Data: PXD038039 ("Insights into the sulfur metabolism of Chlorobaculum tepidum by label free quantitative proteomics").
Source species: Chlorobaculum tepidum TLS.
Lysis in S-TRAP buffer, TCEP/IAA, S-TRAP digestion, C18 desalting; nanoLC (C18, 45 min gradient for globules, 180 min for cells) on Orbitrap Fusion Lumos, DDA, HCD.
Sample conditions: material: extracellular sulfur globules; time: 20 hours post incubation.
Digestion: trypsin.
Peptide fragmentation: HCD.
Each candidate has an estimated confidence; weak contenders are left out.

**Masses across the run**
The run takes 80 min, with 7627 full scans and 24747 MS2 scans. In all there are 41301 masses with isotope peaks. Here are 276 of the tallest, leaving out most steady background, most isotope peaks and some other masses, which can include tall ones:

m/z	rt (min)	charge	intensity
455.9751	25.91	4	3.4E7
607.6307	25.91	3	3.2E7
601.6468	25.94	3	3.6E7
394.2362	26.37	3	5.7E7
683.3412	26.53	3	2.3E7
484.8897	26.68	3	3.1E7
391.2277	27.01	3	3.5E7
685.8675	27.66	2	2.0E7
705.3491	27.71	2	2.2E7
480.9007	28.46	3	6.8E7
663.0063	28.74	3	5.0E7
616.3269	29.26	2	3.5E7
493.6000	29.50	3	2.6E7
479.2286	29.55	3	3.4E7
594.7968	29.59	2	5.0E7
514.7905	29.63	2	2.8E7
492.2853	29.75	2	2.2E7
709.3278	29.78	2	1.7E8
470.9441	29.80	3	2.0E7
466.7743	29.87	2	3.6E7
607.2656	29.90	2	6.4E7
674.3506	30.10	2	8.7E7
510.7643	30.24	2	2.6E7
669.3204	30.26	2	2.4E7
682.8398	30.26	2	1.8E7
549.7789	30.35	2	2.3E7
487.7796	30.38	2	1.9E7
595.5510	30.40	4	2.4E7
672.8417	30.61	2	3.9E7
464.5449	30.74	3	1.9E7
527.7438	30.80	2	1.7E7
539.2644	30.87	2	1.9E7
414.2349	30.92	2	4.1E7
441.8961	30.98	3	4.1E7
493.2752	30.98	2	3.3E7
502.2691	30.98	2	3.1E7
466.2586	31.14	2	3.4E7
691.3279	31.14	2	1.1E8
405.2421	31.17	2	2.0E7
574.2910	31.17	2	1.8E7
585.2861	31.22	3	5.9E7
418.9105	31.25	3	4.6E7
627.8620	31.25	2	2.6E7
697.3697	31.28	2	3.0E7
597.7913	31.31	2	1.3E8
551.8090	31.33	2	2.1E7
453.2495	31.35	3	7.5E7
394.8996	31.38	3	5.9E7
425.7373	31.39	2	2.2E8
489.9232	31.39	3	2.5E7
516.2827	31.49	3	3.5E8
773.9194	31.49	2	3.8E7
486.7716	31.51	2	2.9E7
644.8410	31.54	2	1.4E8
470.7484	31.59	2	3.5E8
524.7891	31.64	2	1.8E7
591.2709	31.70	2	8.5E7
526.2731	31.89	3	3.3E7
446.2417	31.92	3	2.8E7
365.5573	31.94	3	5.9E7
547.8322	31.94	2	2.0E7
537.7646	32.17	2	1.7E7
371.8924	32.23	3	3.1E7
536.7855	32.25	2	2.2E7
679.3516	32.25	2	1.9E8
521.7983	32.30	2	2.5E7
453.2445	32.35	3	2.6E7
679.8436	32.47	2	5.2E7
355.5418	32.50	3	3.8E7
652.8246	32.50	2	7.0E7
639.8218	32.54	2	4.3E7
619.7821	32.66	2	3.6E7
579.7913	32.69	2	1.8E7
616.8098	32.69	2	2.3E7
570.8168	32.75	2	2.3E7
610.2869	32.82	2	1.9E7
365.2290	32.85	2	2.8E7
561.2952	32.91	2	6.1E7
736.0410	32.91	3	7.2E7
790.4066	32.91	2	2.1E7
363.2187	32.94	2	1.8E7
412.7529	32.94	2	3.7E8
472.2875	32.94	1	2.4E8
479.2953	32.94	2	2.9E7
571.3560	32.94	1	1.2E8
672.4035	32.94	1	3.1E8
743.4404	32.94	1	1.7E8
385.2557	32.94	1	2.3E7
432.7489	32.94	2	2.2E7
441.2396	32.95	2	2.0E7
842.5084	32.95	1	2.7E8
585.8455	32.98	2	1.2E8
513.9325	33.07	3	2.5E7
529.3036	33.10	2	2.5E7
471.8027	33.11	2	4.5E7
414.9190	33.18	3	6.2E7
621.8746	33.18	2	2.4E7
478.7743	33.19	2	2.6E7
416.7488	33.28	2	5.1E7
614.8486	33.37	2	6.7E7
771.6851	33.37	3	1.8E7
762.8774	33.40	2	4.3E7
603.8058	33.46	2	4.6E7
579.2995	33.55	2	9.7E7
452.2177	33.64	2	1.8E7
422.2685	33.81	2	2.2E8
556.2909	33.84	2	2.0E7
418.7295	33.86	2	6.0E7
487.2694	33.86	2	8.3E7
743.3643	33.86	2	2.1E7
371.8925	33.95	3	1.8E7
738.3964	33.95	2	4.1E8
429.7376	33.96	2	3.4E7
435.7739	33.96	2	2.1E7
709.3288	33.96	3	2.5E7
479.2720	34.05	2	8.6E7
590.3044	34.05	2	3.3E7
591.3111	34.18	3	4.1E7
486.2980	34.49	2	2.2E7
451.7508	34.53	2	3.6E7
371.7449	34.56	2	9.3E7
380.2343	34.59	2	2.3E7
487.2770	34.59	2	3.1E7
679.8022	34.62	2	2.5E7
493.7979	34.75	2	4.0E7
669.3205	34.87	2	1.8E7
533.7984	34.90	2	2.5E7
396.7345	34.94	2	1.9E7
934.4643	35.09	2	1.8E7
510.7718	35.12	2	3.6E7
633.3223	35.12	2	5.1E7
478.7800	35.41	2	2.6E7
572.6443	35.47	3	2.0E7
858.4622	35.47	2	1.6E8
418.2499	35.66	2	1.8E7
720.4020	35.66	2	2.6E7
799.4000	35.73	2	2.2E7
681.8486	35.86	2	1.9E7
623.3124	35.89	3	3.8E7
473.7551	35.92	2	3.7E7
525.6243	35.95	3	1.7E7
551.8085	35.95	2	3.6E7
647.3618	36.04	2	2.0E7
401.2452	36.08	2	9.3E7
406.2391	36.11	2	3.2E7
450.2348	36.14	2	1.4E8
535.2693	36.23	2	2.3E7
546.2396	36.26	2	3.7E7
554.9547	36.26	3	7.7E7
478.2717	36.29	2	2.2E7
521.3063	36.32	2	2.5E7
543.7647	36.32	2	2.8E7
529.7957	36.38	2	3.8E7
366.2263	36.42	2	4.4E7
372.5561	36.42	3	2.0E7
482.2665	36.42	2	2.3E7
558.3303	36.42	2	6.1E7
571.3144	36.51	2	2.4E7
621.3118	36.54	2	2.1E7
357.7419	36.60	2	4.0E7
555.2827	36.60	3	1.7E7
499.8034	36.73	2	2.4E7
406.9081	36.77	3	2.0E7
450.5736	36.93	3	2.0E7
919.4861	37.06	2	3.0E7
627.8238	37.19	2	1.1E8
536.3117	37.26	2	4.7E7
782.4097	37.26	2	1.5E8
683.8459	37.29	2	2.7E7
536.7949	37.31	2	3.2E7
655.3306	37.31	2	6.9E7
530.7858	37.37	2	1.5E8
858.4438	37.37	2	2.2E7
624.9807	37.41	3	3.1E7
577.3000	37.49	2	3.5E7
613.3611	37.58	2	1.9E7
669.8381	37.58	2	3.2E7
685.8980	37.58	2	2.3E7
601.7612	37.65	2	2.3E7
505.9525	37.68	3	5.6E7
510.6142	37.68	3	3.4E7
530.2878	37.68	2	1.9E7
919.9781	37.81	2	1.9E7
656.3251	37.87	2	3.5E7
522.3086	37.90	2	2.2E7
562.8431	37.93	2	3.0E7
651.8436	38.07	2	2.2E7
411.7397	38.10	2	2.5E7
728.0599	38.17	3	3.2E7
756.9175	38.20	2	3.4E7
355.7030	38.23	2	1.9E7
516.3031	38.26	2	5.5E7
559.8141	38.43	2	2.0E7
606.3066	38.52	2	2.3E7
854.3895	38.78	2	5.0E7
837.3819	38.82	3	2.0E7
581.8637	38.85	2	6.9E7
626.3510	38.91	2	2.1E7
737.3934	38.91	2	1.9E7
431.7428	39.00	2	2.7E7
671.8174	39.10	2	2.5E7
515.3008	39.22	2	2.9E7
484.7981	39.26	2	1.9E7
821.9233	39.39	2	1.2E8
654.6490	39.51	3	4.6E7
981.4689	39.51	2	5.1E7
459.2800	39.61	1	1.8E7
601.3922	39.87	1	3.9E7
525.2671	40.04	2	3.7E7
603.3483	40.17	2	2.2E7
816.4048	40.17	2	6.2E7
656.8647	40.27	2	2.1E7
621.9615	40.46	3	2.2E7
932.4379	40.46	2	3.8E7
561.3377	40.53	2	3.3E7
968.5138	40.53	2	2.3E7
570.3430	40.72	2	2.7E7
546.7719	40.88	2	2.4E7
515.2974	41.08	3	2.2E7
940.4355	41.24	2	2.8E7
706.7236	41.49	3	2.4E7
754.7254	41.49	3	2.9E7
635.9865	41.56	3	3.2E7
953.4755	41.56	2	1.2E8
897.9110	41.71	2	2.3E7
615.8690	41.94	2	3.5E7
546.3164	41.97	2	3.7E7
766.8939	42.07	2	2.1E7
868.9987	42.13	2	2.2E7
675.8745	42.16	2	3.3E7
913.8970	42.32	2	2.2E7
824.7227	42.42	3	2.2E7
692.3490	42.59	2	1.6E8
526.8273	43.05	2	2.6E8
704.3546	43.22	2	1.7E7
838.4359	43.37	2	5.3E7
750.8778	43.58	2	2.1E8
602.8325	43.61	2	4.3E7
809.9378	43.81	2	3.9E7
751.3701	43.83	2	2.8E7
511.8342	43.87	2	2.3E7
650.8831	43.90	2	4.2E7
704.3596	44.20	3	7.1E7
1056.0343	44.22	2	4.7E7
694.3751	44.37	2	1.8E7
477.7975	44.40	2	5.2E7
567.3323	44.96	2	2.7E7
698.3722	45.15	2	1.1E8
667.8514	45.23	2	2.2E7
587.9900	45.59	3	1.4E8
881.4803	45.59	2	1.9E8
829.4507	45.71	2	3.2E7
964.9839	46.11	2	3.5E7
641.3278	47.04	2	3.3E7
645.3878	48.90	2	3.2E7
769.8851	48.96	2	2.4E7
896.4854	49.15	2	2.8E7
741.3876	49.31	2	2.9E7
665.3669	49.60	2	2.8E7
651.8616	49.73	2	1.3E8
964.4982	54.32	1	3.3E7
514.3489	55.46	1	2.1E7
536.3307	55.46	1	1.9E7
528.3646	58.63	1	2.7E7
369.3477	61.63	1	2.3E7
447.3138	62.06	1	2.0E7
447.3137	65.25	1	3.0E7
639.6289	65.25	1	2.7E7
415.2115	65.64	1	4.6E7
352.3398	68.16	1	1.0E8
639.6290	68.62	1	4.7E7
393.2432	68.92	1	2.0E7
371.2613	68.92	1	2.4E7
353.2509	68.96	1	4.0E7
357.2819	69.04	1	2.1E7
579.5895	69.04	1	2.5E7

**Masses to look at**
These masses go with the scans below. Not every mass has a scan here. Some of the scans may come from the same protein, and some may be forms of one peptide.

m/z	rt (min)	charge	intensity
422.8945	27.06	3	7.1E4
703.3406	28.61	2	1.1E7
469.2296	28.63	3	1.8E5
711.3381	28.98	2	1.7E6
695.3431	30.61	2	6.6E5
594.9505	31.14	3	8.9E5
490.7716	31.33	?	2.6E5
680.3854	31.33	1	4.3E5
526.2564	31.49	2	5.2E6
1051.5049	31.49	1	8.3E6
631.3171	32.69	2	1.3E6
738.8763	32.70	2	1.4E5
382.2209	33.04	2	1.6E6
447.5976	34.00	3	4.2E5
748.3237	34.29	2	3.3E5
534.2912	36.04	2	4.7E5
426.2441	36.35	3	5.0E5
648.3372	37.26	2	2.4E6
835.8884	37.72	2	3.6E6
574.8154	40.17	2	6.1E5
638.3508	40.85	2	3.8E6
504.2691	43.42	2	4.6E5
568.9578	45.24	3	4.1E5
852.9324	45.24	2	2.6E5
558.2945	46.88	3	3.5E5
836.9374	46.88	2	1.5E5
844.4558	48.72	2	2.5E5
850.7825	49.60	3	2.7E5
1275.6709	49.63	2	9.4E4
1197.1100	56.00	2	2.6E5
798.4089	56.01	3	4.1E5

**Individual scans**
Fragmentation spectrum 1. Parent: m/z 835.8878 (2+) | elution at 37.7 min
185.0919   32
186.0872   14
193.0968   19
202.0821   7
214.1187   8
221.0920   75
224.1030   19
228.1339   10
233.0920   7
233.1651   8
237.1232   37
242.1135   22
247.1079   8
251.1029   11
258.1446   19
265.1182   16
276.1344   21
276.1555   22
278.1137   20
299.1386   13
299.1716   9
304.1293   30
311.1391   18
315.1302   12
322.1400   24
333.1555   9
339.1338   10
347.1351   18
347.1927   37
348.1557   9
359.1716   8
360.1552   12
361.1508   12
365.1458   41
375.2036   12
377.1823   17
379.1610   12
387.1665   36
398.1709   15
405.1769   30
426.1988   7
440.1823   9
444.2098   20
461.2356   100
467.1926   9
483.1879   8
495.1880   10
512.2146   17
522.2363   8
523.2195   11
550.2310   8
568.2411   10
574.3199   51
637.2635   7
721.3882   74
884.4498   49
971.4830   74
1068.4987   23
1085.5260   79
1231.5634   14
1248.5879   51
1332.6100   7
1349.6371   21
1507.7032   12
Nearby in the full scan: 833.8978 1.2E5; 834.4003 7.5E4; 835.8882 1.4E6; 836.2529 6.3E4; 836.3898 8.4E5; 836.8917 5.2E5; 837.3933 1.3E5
Peptide: YGTTYNSYFINAEK
Probability correct: 99%
Protein: Rubredoxin:oxygen oxidoreductase, putative (CT2285, Q8KA83)
Identified fragments: 186.0872 NA internal, 193.0968 a2, 202.0821 NS internal, 221.0920 b2, 228.1339 IN internal, 233.0920 SY-H2O internal, 237.1232 TY-CO internal, 247.1079 TY-H2O internal, 251.1029 SY internal, 258.1446 y2-H2O, 265.1182 TY internal, 276.1555 y2, 278.1137 YN internal, 299.1716 INA internal, 304.1293 b3-H2O, 311.1391 YF internal, 315.1302 NAE internal, 322.1400 b3, 347.1351 YNS-H2O internal, 347.1927 y3, 361.1508 TYN-H2O internal, 365.1458 YNS internal, 375.2036 FIN internal, 379.1610 TYN internal, 398.1709 SYF internal, 405.1769 b4-H2O, 444.2098 y4-NH3, 461.2356 y4, 512.2146 NSYF internal, 568.2411 b5-H2O, 574.3199 y5, 721.3882 y6, 884.4498 y7, 971.4830 y8, 1068.4987 y9-NH3, 1085.5260 y9, 1231.5634 y10-NH3, 1248.5879 y10, 1332.6100 y11-NH3, 1349.6371 y11, 1507.7032 y13

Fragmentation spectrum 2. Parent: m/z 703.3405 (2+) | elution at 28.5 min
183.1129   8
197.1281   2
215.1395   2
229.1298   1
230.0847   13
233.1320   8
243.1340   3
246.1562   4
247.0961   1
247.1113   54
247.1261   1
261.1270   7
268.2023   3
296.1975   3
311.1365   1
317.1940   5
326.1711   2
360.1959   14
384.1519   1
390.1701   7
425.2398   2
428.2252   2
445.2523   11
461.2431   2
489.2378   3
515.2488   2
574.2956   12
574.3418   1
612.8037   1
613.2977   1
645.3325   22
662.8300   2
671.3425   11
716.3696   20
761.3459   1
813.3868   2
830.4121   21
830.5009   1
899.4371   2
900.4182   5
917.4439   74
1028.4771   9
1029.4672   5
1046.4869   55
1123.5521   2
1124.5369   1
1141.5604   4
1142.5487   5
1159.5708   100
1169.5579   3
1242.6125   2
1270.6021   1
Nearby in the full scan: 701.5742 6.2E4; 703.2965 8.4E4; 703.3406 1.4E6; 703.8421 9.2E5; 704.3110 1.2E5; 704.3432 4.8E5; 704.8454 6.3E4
Peptide: VM(ox)LESNAAEQAAR
Probability correct: 99%
Protein: ATP synthase gamma chain (atpG, Q8KAW9)
Identified fragments: 183.1129 b2-CH4SO, 215.1395 LE-CO internal, 229.1298 y2-NH3, 233.1320 M(ox)L-CO internal, 243.1340 LE internal, 246.1562 y2, 247.1113 b2, 261.1270 M(ox)L internal, 296.1975 b3-CH4SO, 317.1940 y3, 360.1959 b3, 390.1701 M(ox)LE internal, 425.2398 b4-CH4SO, 428.2252 y4-NH3, 445.2523 y4, 461.2431 a4, 489.2378 b4, 574.2956 y5, 645.3325 y6, 671.3425 precursor-CH4SO++, 716.3696 y7, 761.3459 b7, 813.3868 y8-NH3, 830.4121 y8, 899.4371 y9-H2O, 900.4182 y9-NH3, 917.4439 y9, 1028.4771 y10-H2O, 1029.4672 y10-NH3, 1046.4869 y10, 1141.5604 y11-H2O, 1142.5487 y11-NH3, 1159.5708 y11, 1242.6125 y12-CH4SO

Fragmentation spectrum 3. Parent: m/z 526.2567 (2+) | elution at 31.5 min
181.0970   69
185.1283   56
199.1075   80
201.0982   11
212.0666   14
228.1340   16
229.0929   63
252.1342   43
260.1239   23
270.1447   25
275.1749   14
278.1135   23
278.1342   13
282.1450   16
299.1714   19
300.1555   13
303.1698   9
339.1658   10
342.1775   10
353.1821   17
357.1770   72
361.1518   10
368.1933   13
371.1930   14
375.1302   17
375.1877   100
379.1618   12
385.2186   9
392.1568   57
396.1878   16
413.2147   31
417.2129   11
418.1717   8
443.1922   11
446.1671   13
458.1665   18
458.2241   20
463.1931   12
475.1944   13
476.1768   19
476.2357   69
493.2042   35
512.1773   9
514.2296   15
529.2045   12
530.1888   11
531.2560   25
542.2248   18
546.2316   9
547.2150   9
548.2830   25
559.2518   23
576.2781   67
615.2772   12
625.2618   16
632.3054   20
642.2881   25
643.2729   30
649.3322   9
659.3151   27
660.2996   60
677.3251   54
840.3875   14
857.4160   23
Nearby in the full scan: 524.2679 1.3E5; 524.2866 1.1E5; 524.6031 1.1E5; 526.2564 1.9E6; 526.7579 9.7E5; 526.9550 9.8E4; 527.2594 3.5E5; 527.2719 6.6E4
Peptide: ALNNYTPTAS
Probability correct: 99%
Protein: Small ribosomal subunit protein bS20 (rpsT, Q8KFR1)
Identified fragments: 181.0970 TP-H2O internal, 185.1283 b2, 199.1075 TP internal, 201.0982 NN-CO internal, 228.1340 LN internal, 229.0929 NN internal, 252.1342 PTA-H2O internal, 260.1239 y3-H2O, 270.1447 PTA internal, 278.1135 NY internal, 278.1342 y3, 282.1450 b3-NH3, 299.1714 b3, 300.1555 TPT internal, 342.1775 LNN internal, 357.1770 y4-H2O, 361.1518 NYT-H2O internal, 371.1930 TPTA internal, 375.1877 y4, 379.1618 NYT internal, 385.2186 a4, 392.1568 NNY internal, 396.1878 b4-NH3, 413.2147 b4, 458.2241 y5-H2O, 476.2357 y5, 493.2042 NNYT internal, 548.2830 a5, 559.2518 b5-NH3, 576.2781 b5, 649.3322 a6, 659.3151 b6-H2O, 660.2996 b6-NH3, 677.3251 b6, 857.4160 b8-H2O

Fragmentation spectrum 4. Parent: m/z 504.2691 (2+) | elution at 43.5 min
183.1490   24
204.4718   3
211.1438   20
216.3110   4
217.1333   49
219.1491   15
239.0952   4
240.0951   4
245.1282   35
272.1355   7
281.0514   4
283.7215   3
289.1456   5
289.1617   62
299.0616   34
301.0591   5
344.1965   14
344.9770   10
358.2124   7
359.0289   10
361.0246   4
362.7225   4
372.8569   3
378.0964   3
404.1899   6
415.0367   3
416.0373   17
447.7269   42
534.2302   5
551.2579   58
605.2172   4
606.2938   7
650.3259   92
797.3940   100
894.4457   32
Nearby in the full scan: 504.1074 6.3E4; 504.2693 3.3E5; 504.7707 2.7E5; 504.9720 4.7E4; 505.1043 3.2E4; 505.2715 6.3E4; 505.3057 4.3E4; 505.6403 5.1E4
Peptide: LPFVFDNR
Probability correct: 99%
Protein: arsenite-transporting ATPase (CT0116, Q8KG52)
Identified fragments: 183.1490 a2, 211.1438 b2, 217.1333 PF-CO internal, 245.1282 PF internal, 272.1355 y2-NH3, 289.1617 y2, 344.1965 PFV internal, 358.2124 b3, 404.1899 y3, 447.7269 y7++, 534.2302 y4-NH3, 551.2579 y4, 606.2938 PFVFD internal, 650.3259 y5, 797.3940 y6, 894.4457 y7

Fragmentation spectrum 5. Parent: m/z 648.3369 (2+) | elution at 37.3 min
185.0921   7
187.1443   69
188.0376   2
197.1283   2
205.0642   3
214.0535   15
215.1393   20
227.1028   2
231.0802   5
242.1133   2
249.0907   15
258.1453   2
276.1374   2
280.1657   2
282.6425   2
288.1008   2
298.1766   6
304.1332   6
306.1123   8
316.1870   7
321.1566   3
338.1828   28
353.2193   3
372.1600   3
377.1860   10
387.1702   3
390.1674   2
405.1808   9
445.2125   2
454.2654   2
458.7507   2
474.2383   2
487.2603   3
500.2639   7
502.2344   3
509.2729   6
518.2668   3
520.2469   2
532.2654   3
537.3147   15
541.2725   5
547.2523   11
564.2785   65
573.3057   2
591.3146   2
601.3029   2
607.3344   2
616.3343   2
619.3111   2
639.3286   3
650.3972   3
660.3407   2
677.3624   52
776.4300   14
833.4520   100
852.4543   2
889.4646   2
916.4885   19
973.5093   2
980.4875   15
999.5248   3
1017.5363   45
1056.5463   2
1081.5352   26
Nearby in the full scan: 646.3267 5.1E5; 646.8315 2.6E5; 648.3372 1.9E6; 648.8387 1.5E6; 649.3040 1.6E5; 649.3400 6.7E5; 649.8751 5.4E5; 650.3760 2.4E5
Peptide: TITM(ox)GVLPEYR
Probability correct: 99%
Protein: N-acetyltransferase domain-containing protein (CT0983, Q8KDR2)
Identified fragments: 187.1443 a2, 197.1283 b2-H2O, 205.0642 M(ox)G internal, 215.1393 b2, 227.1028 PE internal, 231.0802 TM(ox)-H2O internal, 249.0907 TM(ox) internal, 288.1008 TM(ox)G-H2O internal, 298.1766 b3-H2O, 304.1332 M(ox)GV internal, 306.1123 TM(ox)G internal, 316.1870 b3, 321.1566 y2-NH3, 338.1828 y2, 390.1674 PEY internal, 405.1808 TM(ox)GV internal, 445.2125 b4-H2O, 502.2344 b5-H2O, 509.2729 y9-CH4SO++, 520.2469 b5, 532.2654 y9-H2O++, 541.2725 y9++, 547.2523 y4-NH3, 564.2785 y4, 591.3146 a6, 601.3029 b6-H2O, 616.3343 precursor-CH4SO++, 619.3111 b6, 639.3286 precursor-H2O++, 660.3407 y5-NH3, 677.3624 y5, 776.4300 y6, 833.4520 y7, 916.4885 y8-CH4SO, 980.4875 y8, 1017.5363 y9-CH4SO, 1081.5352 y9

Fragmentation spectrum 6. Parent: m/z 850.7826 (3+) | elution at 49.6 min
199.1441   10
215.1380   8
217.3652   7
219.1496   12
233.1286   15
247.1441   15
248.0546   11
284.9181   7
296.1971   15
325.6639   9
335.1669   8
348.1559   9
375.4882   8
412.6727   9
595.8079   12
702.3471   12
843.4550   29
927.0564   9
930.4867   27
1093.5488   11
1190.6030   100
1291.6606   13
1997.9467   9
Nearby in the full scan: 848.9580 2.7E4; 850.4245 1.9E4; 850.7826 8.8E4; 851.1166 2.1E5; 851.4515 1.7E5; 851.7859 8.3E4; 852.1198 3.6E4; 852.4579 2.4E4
Peptide: ITVVDLPGTYSLTPYSPEEIVTR
Probability correct: 90%
Protein: Ferrous iron transport protein B (feoB-2, Q8KGB2)
Identified fragments: 199.1441 VV internal, 215.1380 b2, 296.1971 b3-H2O, 348.1559 PYS internal, 595.8079 y10++, 843.4550 y7, 930.4867 y8, 1093.5488 y9, 1190.6030 y10, 1291.6606 y11

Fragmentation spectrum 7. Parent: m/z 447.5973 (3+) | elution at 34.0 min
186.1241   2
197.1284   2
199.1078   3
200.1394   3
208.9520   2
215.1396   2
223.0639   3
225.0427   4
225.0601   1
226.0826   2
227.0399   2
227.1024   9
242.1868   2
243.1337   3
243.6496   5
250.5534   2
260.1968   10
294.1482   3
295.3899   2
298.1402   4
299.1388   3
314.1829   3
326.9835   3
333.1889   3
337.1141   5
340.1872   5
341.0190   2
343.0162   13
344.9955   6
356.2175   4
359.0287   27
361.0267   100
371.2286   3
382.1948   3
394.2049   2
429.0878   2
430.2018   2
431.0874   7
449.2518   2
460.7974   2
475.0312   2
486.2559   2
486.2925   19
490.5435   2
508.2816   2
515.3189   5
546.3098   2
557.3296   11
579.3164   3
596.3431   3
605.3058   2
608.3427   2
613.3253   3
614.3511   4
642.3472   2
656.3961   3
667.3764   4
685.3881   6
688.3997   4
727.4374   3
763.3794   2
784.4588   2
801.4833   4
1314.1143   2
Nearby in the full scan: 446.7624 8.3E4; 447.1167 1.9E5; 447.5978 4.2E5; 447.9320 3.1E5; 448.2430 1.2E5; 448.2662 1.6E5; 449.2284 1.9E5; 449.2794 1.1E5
Peptide: AKIEATAVAPELK
Probability correct: 99%
Protein: Ferrous iron transport protein B (feoB-2, Q8KGB2)
Identified fragments: 200.1394 b2, 242.1868 y2-H2O, 243.6496 y4++, 260.1968 y2, 298.1402 APE internal, 340.1872 PEL internal, 371.2286 y3-H2O, 486.2925 y4, 557.3296 y5, 596.3431 b6-H2O, 614.3511 b6, 656.3961 y6, 667.3764 b7-H2O, 685.3881 b7, 727.4374 y7, 784.4588 b8

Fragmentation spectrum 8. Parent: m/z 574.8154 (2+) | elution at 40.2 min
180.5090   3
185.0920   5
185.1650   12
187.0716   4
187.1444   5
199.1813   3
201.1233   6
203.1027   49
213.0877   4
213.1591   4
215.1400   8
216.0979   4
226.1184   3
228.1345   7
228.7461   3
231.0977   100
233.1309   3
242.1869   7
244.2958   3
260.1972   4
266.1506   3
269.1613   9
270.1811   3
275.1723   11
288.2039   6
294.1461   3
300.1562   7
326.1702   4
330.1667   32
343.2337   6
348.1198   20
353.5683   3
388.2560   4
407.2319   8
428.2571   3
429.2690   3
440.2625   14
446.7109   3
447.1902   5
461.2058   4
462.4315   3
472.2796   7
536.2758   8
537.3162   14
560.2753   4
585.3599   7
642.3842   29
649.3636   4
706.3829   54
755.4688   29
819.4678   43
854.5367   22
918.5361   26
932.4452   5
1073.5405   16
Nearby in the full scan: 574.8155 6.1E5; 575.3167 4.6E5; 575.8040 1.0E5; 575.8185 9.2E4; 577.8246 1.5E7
Peptide: TEVLGLEM(ox)LK
Probability correct: 99%
Protein: arsenite-transporting ATPase (CT0116, Q8KG52)
Identified fragments: 185.1650 VL-CO internal, 203.1027 a2, 213.0877 b2-H2O, 213.1591 VL internal, 231.0977 b2, 242.1869 y2-H2O, 260.1972 y2, 270.1811 VLG internal, 300.1562 GLE internal, 330.1667 b3, 343.2337 y3-CH4SO, 407.2319 y3, 447.1902 GLEM(ox) internal, 472.2796 y4-CH4SO, 536.2758 y4, 585.3599 y5-CH4SO, 642.3842 y6-CH4SO, 649.3636 y5, 706.3829 y6, 755.4688 y7-CH4SO, 819.4678 y7, 854.5367 y8-CH4SO, 918.5361 y8

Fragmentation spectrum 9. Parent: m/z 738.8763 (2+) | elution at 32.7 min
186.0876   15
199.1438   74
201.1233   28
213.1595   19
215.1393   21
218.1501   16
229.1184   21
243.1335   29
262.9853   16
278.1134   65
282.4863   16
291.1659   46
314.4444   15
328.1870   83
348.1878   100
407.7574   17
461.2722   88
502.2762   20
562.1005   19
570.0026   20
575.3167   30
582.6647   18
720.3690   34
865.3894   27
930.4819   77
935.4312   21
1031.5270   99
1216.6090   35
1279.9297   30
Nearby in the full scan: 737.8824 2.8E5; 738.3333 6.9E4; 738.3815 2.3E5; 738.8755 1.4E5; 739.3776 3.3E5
Peptide: no reliable match

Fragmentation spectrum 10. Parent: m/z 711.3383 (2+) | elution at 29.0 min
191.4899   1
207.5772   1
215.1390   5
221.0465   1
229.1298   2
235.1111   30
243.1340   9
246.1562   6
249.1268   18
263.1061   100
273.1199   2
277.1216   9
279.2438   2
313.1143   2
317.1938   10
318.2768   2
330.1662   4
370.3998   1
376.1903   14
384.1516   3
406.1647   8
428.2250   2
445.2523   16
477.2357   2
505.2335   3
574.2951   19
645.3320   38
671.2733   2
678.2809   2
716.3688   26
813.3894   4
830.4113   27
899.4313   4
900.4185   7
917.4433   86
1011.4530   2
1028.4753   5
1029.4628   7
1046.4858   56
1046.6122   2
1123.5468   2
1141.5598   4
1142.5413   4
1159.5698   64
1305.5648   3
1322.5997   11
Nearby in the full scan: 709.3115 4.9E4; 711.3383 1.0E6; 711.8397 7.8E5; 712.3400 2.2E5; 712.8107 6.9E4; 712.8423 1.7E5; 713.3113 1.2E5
Compared with scan 2, the neutral mass is about 16.00 Da heavier. The peaks in common include that scan's y4, y5, y6, y7, y8, y9, y10 and y11. Moved by the same mass: that scan's b2 to 263.1061, b3 to 376.1903, b4 to 505.2335.
Peptide: VM(diox)LESNAAEQAAR
Probability correct: 90%
Protein: ATP synthase gamma chain (atpG, Q8KAW9)
Identified fragments: 215.1390 LE-CO internal, 229.1298 y2-NH3, 235.1111 a2, 243.1340 LE internal, 246.1562 y2, 249.1268 M(diox)L-CO internal, 263.1061 b2, 273.1199 SNA internal, 277.1216 M(diox)L internal, 317.1938 y3, 330.1662 LES internal, 376.1903 b3, 406.1647 M(diox)LE internal, 428.2250 y4-NH3, 445.2523 y4, 477.2357 a4, 505.2335 b4, 574.2951 y5, 645.3320 y6, 716.3688 y7, 813.3894 y8-NH3, 830.4113 y8, 899.4313 y9-H2O, 900.4185 y9-NH3, 917.4433 y9, 1028.4753 y10-H2O, 1029.4628 y10-NH3, 1046.4858 y10, 1141.5598 y11-H2O, 1142.5413 y11-NH3, 1159.5698 y11, 1305.5648 y12-NH3, 1322.5997 y12

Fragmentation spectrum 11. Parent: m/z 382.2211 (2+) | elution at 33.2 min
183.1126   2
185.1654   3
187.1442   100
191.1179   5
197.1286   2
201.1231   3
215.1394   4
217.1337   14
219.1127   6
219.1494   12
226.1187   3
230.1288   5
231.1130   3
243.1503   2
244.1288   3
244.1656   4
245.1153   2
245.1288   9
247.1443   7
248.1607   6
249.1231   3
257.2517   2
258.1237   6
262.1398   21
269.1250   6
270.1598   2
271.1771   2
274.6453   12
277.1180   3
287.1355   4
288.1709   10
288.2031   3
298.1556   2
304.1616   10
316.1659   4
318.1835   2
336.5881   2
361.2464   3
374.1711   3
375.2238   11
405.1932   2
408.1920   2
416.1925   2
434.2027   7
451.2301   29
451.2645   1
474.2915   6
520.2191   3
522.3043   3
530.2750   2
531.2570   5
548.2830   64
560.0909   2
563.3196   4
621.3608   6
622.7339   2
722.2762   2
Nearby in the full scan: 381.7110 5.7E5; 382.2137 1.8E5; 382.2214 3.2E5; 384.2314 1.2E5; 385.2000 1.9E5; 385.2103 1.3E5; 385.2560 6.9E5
Peptide: AAFVIDK
Probability correct: 90%
Protein: Ferrous iron transport protein B (feoB-2, Q8KGB2)
Identified fragments: 244.1288 y2-H2O, 245.1153 y2-NH3, 262.1398 y2, 375.2238 y3, 474.2915 y4, 621.3608 y5

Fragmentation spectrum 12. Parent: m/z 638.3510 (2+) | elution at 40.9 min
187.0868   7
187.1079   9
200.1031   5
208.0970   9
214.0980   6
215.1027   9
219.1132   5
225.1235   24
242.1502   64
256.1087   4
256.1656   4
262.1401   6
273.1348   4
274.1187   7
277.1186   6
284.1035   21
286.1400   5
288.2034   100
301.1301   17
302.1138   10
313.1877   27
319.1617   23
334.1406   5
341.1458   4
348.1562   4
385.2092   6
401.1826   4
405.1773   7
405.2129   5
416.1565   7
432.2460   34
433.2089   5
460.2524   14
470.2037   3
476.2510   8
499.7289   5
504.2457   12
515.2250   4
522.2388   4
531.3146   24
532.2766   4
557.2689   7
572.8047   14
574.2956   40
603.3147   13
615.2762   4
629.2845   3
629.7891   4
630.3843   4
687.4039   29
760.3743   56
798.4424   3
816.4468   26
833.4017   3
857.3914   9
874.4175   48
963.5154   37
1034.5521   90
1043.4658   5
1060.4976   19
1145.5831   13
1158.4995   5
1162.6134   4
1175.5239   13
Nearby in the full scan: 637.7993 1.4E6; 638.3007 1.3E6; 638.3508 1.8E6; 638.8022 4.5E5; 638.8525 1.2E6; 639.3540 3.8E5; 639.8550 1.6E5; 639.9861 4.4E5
Peptide: LQAFEGVVIGDK
Probability correct: 99%
Protein: Large ribosomal subunit protein bL19 (rplS, Q8KD91)
Identified fragments: 200.1031 QA internal, 219.1132 AF internal, 225.1235 b2-NH3, 242.1502 b2, 256.1656 GVV internal, 262.1401 y2, 277.1186 FE internal, 286.1400 EGV internal, 313.1877 b3, 319.1617 y3, 334.1406 FEG internal, 348.1562 AFE internal, 385.2092 EGVV internal, 405.1773 AFEG internal, 432.2460 y4, 433.2089 FEGV internal, 460.2524 b4, 531.3146 y5, 572.8047 y11-H2O++, 630.3843 y6, 687.4039 y7, 798.4424 y8-H2O, 816.4468 y8, 963.5154 y9, 1034.5521 y10, 1145.5831 y11-NH3, 1162.6134 y11

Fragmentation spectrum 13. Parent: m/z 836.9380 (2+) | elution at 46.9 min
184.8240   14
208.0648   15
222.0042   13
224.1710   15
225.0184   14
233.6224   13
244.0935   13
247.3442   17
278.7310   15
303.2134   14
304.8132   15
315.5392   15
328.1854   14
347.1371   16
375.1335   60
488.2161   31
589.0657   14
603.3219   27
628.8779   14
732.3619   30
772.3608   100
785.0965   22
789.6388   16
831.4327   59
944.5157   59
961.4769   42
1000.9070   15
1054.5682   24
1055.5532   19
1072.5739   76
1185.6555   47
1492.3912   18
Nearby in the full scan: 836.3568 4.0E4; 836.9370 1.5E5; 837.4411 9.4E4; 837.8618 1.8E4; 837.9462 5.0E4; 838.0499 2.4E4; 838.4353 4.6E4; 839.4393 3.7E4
Peptide: MDQLIQLVEATQQR
Probability correct: 99%
Protein: Large ribosomal subunit protein bL19 (rplS, Q8KD91)
Identified fragments: 244.0935 DQ internal, 347.1371 a3, 375.1335 b3, 488.2161 b4, 603.3219 y5, 732.3619 y6, 831.4327 y7, 944.5157 y8, 1054.5682 y9-H2O, 1055.5532 y9-NH3, 1072.5739 y9, 1185.6555 y10

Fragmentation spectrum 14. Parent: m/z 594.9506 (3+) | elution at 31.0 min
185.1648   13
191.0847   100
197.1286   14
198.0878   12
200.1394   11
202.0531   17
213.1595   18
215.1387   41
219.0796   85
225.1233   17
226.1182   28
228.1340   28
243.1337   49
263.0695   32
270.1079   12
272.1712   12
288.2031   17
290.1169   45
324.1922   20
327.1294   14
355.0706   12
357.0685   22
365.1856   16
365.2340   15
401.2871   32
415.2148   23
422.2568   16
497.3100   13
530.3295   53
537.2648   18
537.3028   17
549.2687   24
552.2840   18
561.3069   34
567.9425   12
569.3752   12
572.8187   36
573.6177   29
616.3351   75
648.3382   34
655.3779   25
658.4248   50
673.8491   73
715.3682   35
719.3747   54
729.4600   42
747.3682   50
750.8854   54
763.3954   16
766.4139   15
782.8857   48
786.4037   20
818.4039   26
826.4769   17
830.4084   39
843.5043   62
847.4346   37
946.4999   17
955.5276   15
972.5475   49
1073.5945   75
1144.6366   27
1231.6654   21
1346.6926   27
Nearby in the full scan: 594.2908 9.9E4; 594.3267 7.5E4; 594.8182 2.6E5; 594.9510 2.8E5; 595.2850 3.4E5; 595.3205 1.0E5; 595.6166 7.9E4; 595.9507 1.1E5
Peptide: M(ox)AAM(ox)DSATENAKELIR
Probability correct: 99%
Protein: ATP synthase gamma chain (atpG, Q8KAW9)
Identified fragments: 191.0847 a2, 200.1394 AK internal, 219.0796 b2, 226.1182 b3-CH4SO, 263.0695 M(ox)D internal, 288.2031 y2, 290.1169 b3, 365.2340 y6++, 401.2871 y3, 422.2568 y7++, 530.3295 y4, 537.3028 y9++, 572.8187 y10++, 573.6177 precursor-CH4SO+++, 616.3351 y11++, 658.4248 y5, 673.8491 y12++, 715.3682 y13-CH4SO++, 729.4600 y6, 747.3682 y13++, 750.8854 y14-CH4SO++, 782.8857 y14++, 786.4037 y15-CH4SO++, 818.4039 y15++, 826.4769 y7-NH3, 843.5043 y7, 955.5276 y8-NH3, 972.5475 y8, 1073.5945 y9, 1144.6366 y10, 1231.6654 y11, 1346.6926 y12
Further peaks fit a co-eluting peptide: ELVQASPVM(ox)AK [z=2] - 243.1337 b2, 365.1856 y3, 561.3069 y5, 648.3382 y6, 719.3747 y7, 847.4346 y8, 946.4999 y9

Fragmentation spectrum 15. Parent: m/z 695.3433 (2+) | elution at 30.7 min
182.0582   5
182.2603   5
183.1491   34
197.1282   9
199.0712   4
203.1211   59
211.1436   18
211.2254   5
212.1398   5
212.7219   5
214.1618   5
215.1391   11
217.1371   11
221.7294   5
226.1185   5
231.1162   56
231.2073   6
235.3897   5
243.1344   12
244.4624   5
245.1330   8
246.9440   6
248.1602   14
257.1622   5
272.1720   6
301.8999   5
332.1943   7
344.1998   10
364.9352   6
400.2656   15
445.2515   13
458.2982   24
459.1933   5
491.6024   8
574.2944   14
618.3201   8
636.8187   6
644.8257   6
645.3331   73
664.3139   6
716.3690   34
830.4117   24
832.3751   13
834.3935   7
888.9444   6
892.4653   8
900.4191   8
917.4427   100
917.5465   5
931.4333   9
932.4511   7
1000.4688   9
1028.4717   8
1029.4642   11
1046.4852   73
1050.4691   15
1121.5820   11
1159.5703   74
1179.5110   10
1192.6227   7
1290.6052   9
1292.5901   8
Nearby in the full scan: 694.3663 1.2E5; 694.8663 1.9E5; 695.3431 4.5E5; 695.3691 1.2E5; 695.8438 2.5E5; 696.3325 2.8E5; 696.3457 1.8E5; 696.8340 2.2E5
Against scan 2, this peptide measures about 15.99 Da lighter. Recurring here: that scan's y4, y5, y6, y7, y8, y9, y10 and y11. Shifted by that mass: scan 2's b2 to 231.1162, b3 to 344.1998.
Peptide: VMLESNAAEQAAR
Probability correct: 99%
Protein: ATP synthase gamma chain (atpG, Q8KAW9)
Identified fragments: 203.1211 a2, 215.1391 LE-CO internal, 217.1371 ML-CO internal, 231.1162 b2, 243.1344 LE internal, 245.1330 ML internal, 344.1998 b3, 445.2515 y4, 574.2944 y5, 645.3331 y6, 716.3690 y7, 830.4117 y8, 900.4191 y9-NH3, 917.4427 y9, 1028.4717 y10-H2O, 1029.4642 y10-NH3, 1046.4852 y10, 1159.5703 y11, 1290.6052 y12

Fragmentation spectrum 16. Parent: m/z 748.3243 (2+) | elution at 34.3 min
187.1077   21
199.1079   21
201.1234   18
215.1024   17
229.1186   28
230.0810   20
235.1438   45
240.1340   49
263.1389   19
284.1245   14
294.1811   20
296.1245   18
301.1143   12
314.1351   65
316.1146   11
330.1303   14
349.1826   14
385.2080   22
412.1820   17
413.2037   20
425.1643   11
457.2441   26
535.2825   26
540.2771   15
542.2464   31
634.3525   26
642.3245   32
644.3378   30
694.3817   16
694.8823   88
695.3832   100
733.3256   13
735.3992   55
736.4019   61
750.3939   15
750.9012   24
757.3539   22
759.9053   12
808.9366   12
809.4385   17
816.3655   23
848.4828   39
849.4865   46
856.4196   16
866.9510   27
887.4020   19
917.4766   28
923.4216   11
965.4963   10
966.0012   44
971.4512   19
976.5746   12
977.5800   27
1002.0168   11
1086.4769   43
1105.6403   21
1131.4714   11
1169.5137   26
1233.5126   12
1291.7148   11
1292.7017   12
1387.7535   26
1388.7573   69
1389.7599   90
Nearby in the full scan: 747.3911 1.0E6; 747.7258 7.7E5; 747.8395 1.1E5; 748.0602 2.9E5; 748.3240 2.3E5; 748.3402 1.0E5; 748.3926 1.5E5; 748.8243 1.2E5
Peptide: VYM(ox)DDVDGQYFK
Probability correct: 90%
Protein: arsenite-transporting ATPase (CT0116, Q8KG52)
Identified fragments: 235.1438 a2, 263.1389 b2, 294.1811 y2, 457.2441 y3, 642.3245 y5, 757.3539 y6, 856.4196 y7, 971.4512 y8, 1086.4769 y9, 1169.5137 y10-CH4SO, 1233.5126 y10
Further peaks fit a co-eluting peptide: AAPAPTDVEPGEQKLTVSVSSR [z=3] - 240.1340 b3, 349.1826 y3, 535.2825 y5, 634.3525 y6, 735.3992 y7, 848.4828 y8, 976.5746 y9, 1387.7535 y13

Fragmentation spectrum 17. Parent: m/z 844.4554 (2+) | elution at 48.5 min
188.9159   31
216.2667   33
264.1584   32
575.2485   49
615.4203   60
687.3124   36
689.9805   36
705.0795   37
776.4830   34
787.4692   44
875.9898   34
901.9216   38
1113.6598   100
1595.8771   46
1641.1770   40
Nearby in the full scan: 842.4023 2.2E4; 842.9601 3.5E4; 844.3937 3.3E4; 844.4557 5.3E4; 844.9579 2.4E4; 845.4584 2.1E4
Peptide: M(ox)EANIVQVGDLLTIR
Probability correct: 60%
Other candidates: something unlisted 40%
Protein: arsenite-transporting ATPase (CT0116, Q8KG52), if the peptide is right
Identified fragments: 575.2485 b5, 615.4203 y5, 787.4692 y7, 1113.6598 y10

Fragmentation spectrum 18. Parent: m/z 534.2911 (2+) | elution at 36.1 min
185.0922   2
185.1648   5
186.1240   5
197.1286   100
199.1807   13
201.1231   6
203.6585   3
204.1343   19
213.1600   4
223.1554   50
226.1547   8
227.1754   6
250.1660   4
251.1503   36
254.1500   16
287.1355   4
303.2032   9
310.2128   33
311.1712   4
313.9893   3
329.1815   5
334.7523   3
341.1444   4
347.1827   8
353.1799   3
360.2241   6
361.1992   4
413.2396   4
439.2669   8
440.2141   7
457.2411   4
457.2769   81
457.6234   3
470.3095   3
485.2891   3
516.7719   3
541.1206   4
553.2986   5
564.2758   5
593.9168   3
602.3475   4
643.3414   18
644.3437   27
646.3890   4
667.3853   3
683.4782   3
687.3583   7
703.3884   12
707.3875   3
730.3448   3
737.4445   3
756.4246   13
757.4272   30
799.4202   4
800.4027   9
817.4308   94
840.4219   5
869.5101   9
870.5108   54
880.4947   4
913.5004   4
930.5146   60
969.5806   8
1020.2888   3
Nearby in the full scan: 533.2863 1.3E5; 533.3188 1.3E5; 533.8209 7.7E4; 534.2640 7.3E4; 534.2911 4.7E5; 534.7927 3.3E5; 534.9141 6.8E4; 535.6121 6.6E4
Peptide: HLNTQLWR
Probability correct: 99%
Protein: ATP synthase gamma chain (atpG, Q8KAW9)
Identified fragments: 223.1554 a2, 251.1503 b2, 311.1712 LNT-H2O internal, 329.1815 LNT internal, 347.1827 b3-H2O, 361.1992 y2, 457.2411 LNTQ internal, 602.3475 y4, 703.3884 y5, 707.3875 b6, 799.4202 y6-H2O, 800.4027 y6-NH3, 817.4308 y6, 930.5146 y7

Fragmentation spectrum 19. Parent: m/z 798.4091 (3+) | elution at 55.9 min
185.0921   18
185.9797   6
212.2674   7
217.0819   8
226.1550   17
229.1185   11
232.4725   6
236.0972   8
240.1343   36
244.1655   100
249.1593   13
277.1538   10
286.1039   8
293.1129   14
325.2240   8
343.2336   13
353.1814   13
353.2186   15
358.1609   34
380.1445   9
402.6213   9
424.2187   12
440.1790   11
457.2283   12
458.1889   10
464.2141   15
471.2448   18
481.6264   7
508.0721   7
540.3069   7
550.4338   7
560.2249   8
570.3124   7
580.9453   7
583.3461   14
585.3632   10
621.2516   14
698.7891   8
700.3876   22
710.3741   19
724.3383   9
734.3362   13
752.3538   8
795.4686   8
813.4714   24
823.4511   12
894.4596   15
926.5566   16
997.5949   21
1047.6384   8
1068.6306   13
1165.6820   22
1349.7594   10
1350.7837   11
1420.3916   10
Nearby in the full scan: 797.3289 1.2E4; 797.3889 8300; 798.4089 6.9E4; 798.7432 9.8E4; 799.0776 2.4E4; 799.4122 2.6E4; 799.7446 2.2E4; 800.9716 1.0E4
Peptide: TASSEYLYEPSPAAIIDELVPK
Probability correct: 99%
Protein: ATP synthase gamma chain (atpG, Q8KAW9)
Identified fragments: 185.0921 PS internal, 217.0819 SE internal, 226.1550 y2-H2O, 229.1185 ID internal, 240.1343 PAA internal, 244.1655 y2, 249.1593 YL-CO internal, 277.1538 YL internal, 293.1129 EY internal, 325.2240 y3-H2O, 343.2336 y3, 353.1814 PSPA internal, 353.2186 PAAI internal, 358.1609 IDE internal, 380.1445 SEY internal, 424.2187 PSPAA internal, 457.2283 DELV internal, 458.1889 b5-H2O, 471.2448 IIDE internal, 583.3461 y11++, 585.3632 y5, 621.2516 b6-H2O, 700.3876 y6, 734.3362 b7-H2O, 752.3538 b7, 795.4686 y7-H2O, 813.4714 y7, 926.5566 y8, 997.5949 y9, 1068.6306 y10, 1165.6820 y11, 1349.7594 y13

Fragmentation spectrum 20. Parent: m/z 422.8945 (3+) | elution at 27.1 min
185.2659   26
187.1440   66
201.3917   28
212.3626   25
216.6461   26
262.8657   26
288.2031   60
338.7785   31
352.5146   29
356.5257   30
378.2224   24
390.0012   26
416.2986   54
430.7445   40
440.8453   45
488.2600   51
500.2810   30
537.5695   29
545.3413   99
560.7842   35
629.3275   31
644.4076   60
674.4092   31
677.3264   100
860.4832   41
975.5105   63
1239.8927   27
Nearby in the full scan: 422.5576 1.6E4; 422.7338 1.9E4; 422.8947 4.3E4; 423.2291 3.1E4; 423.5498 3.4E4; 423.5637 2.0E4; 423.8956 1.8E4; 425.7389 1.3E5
Peptide: KYDSEVEKIR
Probability correct: 99%
Protein: N-acetyltransferase domain-containing protein (CT0983, Q8KDR2)
Identified fragments: 288.2031 y2, 378.2224 y6-H2O++, 416.2986 y3, 430.7445 y7++, 488.2600 y8++, 545.3413 y4, 560.7842 y9-H2O++, 644.4076 y5, 860.4832 y7, 975.5105 y8

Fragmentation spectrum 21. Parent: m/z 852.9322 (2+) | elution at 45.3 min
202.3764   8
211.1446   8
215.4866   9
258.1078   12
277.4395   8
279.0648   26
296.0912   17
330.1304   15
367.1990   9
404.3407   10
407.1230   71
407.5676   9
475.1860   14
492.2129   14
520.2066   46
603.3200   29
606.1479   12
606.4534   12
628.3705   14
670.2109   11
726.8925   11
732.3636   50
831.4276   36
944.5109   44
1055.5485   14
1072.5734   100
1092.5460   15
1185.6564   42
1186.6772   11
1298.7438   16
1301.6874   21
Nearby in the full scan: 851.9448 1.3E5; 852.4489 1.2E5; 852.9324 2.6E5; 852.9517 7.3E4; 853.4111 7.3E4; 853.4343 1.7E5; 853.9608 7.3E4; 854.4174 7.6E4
Compared with scan 13, this peptide measures about 31.99 Da heavier. Recurring here: scan 13's y5, y6, y7, y8, y9 and y10. Moved by the same mass: that scan's b3 to 407.1230, b4 to 520.2066.
Peptide: M(diox)DQLIQLVEATQQR
Probability correct: 85%
Other candidates: something unlisted 15%
Protein: Large ribosomal subunit protein bL19 (rplS, Q8KD91)
Identified fragments: 279.0648 b2, 407.1230 b3, 492.2129 a4, 520.2066 b4, 603.3200 y5, 732.3636 y6, 831.4276 y7, 944.5109 y8, 1055.5485 y9-NH3, 1072.5734 y9, 1185.6564 y10, 1298.7438 y11

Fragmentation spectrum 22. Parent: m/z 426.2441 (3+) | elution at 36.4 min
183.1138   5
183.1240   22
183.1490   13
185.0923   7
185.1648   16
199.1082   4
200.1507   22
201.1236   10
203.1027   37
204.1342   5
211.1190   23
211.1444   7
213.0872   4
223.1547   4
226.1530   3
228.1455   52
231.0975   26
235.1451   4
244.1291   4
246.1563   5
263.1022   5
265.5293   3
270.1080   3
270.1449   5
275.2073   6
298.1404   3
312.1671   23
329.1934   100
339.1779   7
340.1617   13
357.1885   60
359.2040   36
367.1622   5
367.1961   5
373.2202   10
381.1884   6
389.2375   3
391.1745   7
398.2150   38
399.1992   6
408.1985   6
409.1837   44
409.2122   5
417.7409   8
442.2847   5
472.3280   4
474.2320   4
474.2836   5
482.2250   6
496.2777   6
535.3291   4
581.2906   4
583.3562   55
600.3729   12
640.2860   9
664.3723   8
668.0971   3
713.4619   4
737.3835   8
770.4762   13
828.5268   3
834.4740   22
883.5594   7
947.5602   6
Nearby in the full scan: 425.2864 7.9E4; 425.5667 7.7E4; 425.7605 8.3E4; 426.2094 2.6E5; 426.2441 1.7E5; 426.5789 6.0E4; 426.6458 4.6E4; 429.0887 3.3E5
Against scan 8, the neutral mass is about 128.09 Da heavier. The peaks in common include scan 8's b2. Moved by the same mass: that scan's y3 to 535.3291 (y4 here), y4 to 664.3723 (y5 here), y6 to 834.4740 (y7 here), y7 to 947.5602 (y8 here).
Peptide: TEVLGLEM(ox)LKK
Probability correct: 90%
Protein: arsenite-transporting ATPase (CT0116, Q8KG52)
Identified fragments: 203.1027 a2, 213.0872 b2-H2O, 231.0975 b2, 275.2073 y2, 417.7409 y7++, 442.2847 y8-CH4SO++, 474.2836 y8++, 535.3291 y4, 600.3729 y5-CH4SO, 664.3723 y5, 770.4762 y7-CH4SO, 834.4740 y7, 883.5594 y8-CH4SO, 947.5602 y8

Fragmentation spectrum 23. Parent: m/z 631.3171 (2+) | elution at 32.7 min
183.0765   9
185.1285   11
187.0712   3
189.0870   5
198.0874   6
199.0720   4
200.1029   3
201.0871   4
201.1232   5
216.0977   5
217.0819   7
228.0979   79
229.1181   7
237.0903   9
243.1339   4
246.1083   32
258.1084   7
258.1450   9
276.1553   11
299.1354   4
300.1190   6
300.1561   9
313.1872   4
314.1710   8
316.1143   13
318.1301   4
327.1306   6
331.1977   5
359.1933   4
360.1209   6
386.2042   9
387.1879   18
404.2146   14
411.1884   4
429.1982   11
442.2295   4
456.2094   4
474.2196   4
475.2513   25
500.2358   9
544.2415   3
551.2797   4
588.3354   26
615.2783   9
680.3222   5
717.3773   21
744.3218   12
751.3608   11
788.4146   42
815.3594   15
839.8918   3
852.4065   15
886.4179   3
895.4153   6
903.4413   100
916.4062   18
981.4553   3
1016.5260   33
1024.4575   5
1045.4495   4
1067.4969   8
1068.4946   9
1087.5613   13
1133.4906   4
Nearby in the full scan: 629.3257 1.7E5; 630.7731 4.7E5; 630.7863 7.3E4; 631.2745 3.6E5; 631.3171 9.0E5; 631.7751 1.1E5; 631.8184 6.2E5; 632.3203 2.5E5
Peptide: SSALDAELAQEK
Probability correct: 99%
Protein: Ferrous iron transport protein B (feoB-2, Q8KGB2)
Identified fragments: 183.0765 AE-H2O internal, 185.1285 AL internal, 187.0712 DA internal, 200.1029 AQ internal, 201.0871 AE internal, 201.1232 LD-CO internal, 228.0979 b3-H2O, 229.1181 LD internal, 243.1339 EL internal, 246.1083 b3, 258.1084 QE internal, 258.1450 y2-H2O, 276.1553 y2, 300.1561 ALD internal, 313.1872 LAQ internal, 314.1710 AEL internal, 316.1143 DAE internal, 331.1977 a4, 359.1933 b4, 386.2042 y3-H2O, 387.1879 y3-NH3, 404.2146 y3, 429.1982 LDAE internal, 442.2295 ELAQ internal, 456.2094 b5-H2O, 474.2196 b5, 475.2513 y4, 588.3354 y5, 717.3773 y6, 788.4146 y7, 886.4179 y8-NH3, 903.4413 y8, 1016.5260 y9, 1087.5613 y10

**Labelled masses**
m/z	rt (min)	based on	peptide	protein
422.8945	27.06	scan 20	KYDSEVEKIR	N-acetyltransferase domain-containing protein (Q8KDR2)
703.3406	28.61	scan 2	VM(ox)LESNAAEQAAR	atpG
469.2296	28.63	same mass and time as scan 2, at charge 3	VM(ox)LESNAAEQAAR	atpG
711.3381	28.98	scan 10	VM(diox)LESNAAEQAAR	atpG
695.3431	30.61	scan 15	VMLESNAAEQAAR	atpG
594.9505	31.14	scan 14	M(ox)AAM(ox)DSATENAKELIR	atpG
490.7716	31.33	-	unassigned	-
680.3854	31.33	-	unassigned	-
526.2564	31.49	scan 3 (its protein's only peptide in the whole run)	ALNNYTPTAS	rpsT (rests on one peptide)
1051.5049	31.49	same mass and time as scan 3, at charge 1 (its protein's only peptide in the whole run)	ALNNYTPTAS	rpsT (rests on one peptide)
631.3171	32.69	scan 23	SSALDAELAQEK	feoB-2
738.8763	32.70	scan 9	unassigned	-
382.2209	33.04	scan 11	AAFVIDK	feoB-2
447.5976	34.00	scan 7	AKIEATAVAPELK	feoB-2
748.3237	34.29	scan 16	VYM(ox)DDVDGQYFK	arsenite-transporting ATPase (Q8KG52)
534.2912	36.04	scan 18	HLNTQLWR	atpG
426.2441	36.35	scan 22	TEVLGLEM(ox)LKK	arsenite-transporting ATPase (Q8KG52)
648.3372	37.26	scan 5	TITM(ox)GVLPEYR	N-acetyltransferase domain-containing protein (Q8KDR2)
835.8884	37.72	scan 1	YGTTYNSYFINAEK	Rubredoxin:oxygen oxidoreductase, putative (Q8KA83)
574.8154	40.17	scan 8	TEVLGLEM(ox)LK	arsenite-transporting ATPase (Q8KG52)
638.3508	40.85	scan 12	LQAFEGVVIGDK	rplS
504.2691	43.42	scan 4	LPFVFDNR	arsenite-transporting ATPase (Q8KG52)
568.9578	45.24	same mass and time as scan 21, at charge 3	M(diox)DQLIQLVEATQQR	rplS
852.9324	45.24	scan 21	M(diox)DQLIQLVEATQQR	rplS
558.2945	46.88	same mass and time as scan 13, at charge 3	MDQLIQLVEATQQR	rplS
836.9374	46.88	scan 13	MDQLIQLVEATQQR	rplS
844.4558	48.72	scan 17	M(ox)EANIVQVGDLLTIR (uncertain)	arsenite-transporting ATPase (Q8KG52), if the peptide is right
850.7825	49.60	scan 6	ITVVDLPGTYSLTPYSPEEIVTR	feoB-2
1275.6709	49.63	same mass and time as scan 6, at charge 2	ITVVDLPGTYSLTPYSPEEIVTR	feoB-2
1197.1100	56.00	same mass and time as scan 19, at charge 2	TASSEYLYEPSPAAIIDELVPK	atpG
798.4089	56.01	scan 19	TASSEYLYEPSPAAIIDELVPK	atpG

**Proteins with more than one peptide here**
- Scans 2, 10, 14, 15, 18 and 19: 4 peptides of ATP synthase gamma chain (atpG, Q8KAW9). These scans cover residues 204-262 of its 292 residues.
- Scans 4, 8, 16 and 22: 4 peptides of arsenite-transporting ATPase (CT0116, Q8KG52). These scans cover residues 248-259, 289-299 and 336-343 of its 398 residues. Scan 17 may belong here too.
- Scans 5 and 20: 2 peptides of N-acetyltransferase domain-containing protein (CT0983, Q8KDR2). These scans cover residues 239-248 and 337-347 of its 405 residues.
- Scans 6, 7, 11 and 23: 4 peptides of Ferrous iron transport protein B (feoB-2, Q8KGB2). These scans cover residues 55-77, 383-389 and 543-567 of its 712 residues.
- Scans 12, 13 and 21: 2 peptides of Large ribosomal subunit protein bL19 (rplS, Q8KD91). These scans cover residues 1-14 and 40-51 of its 121 residues.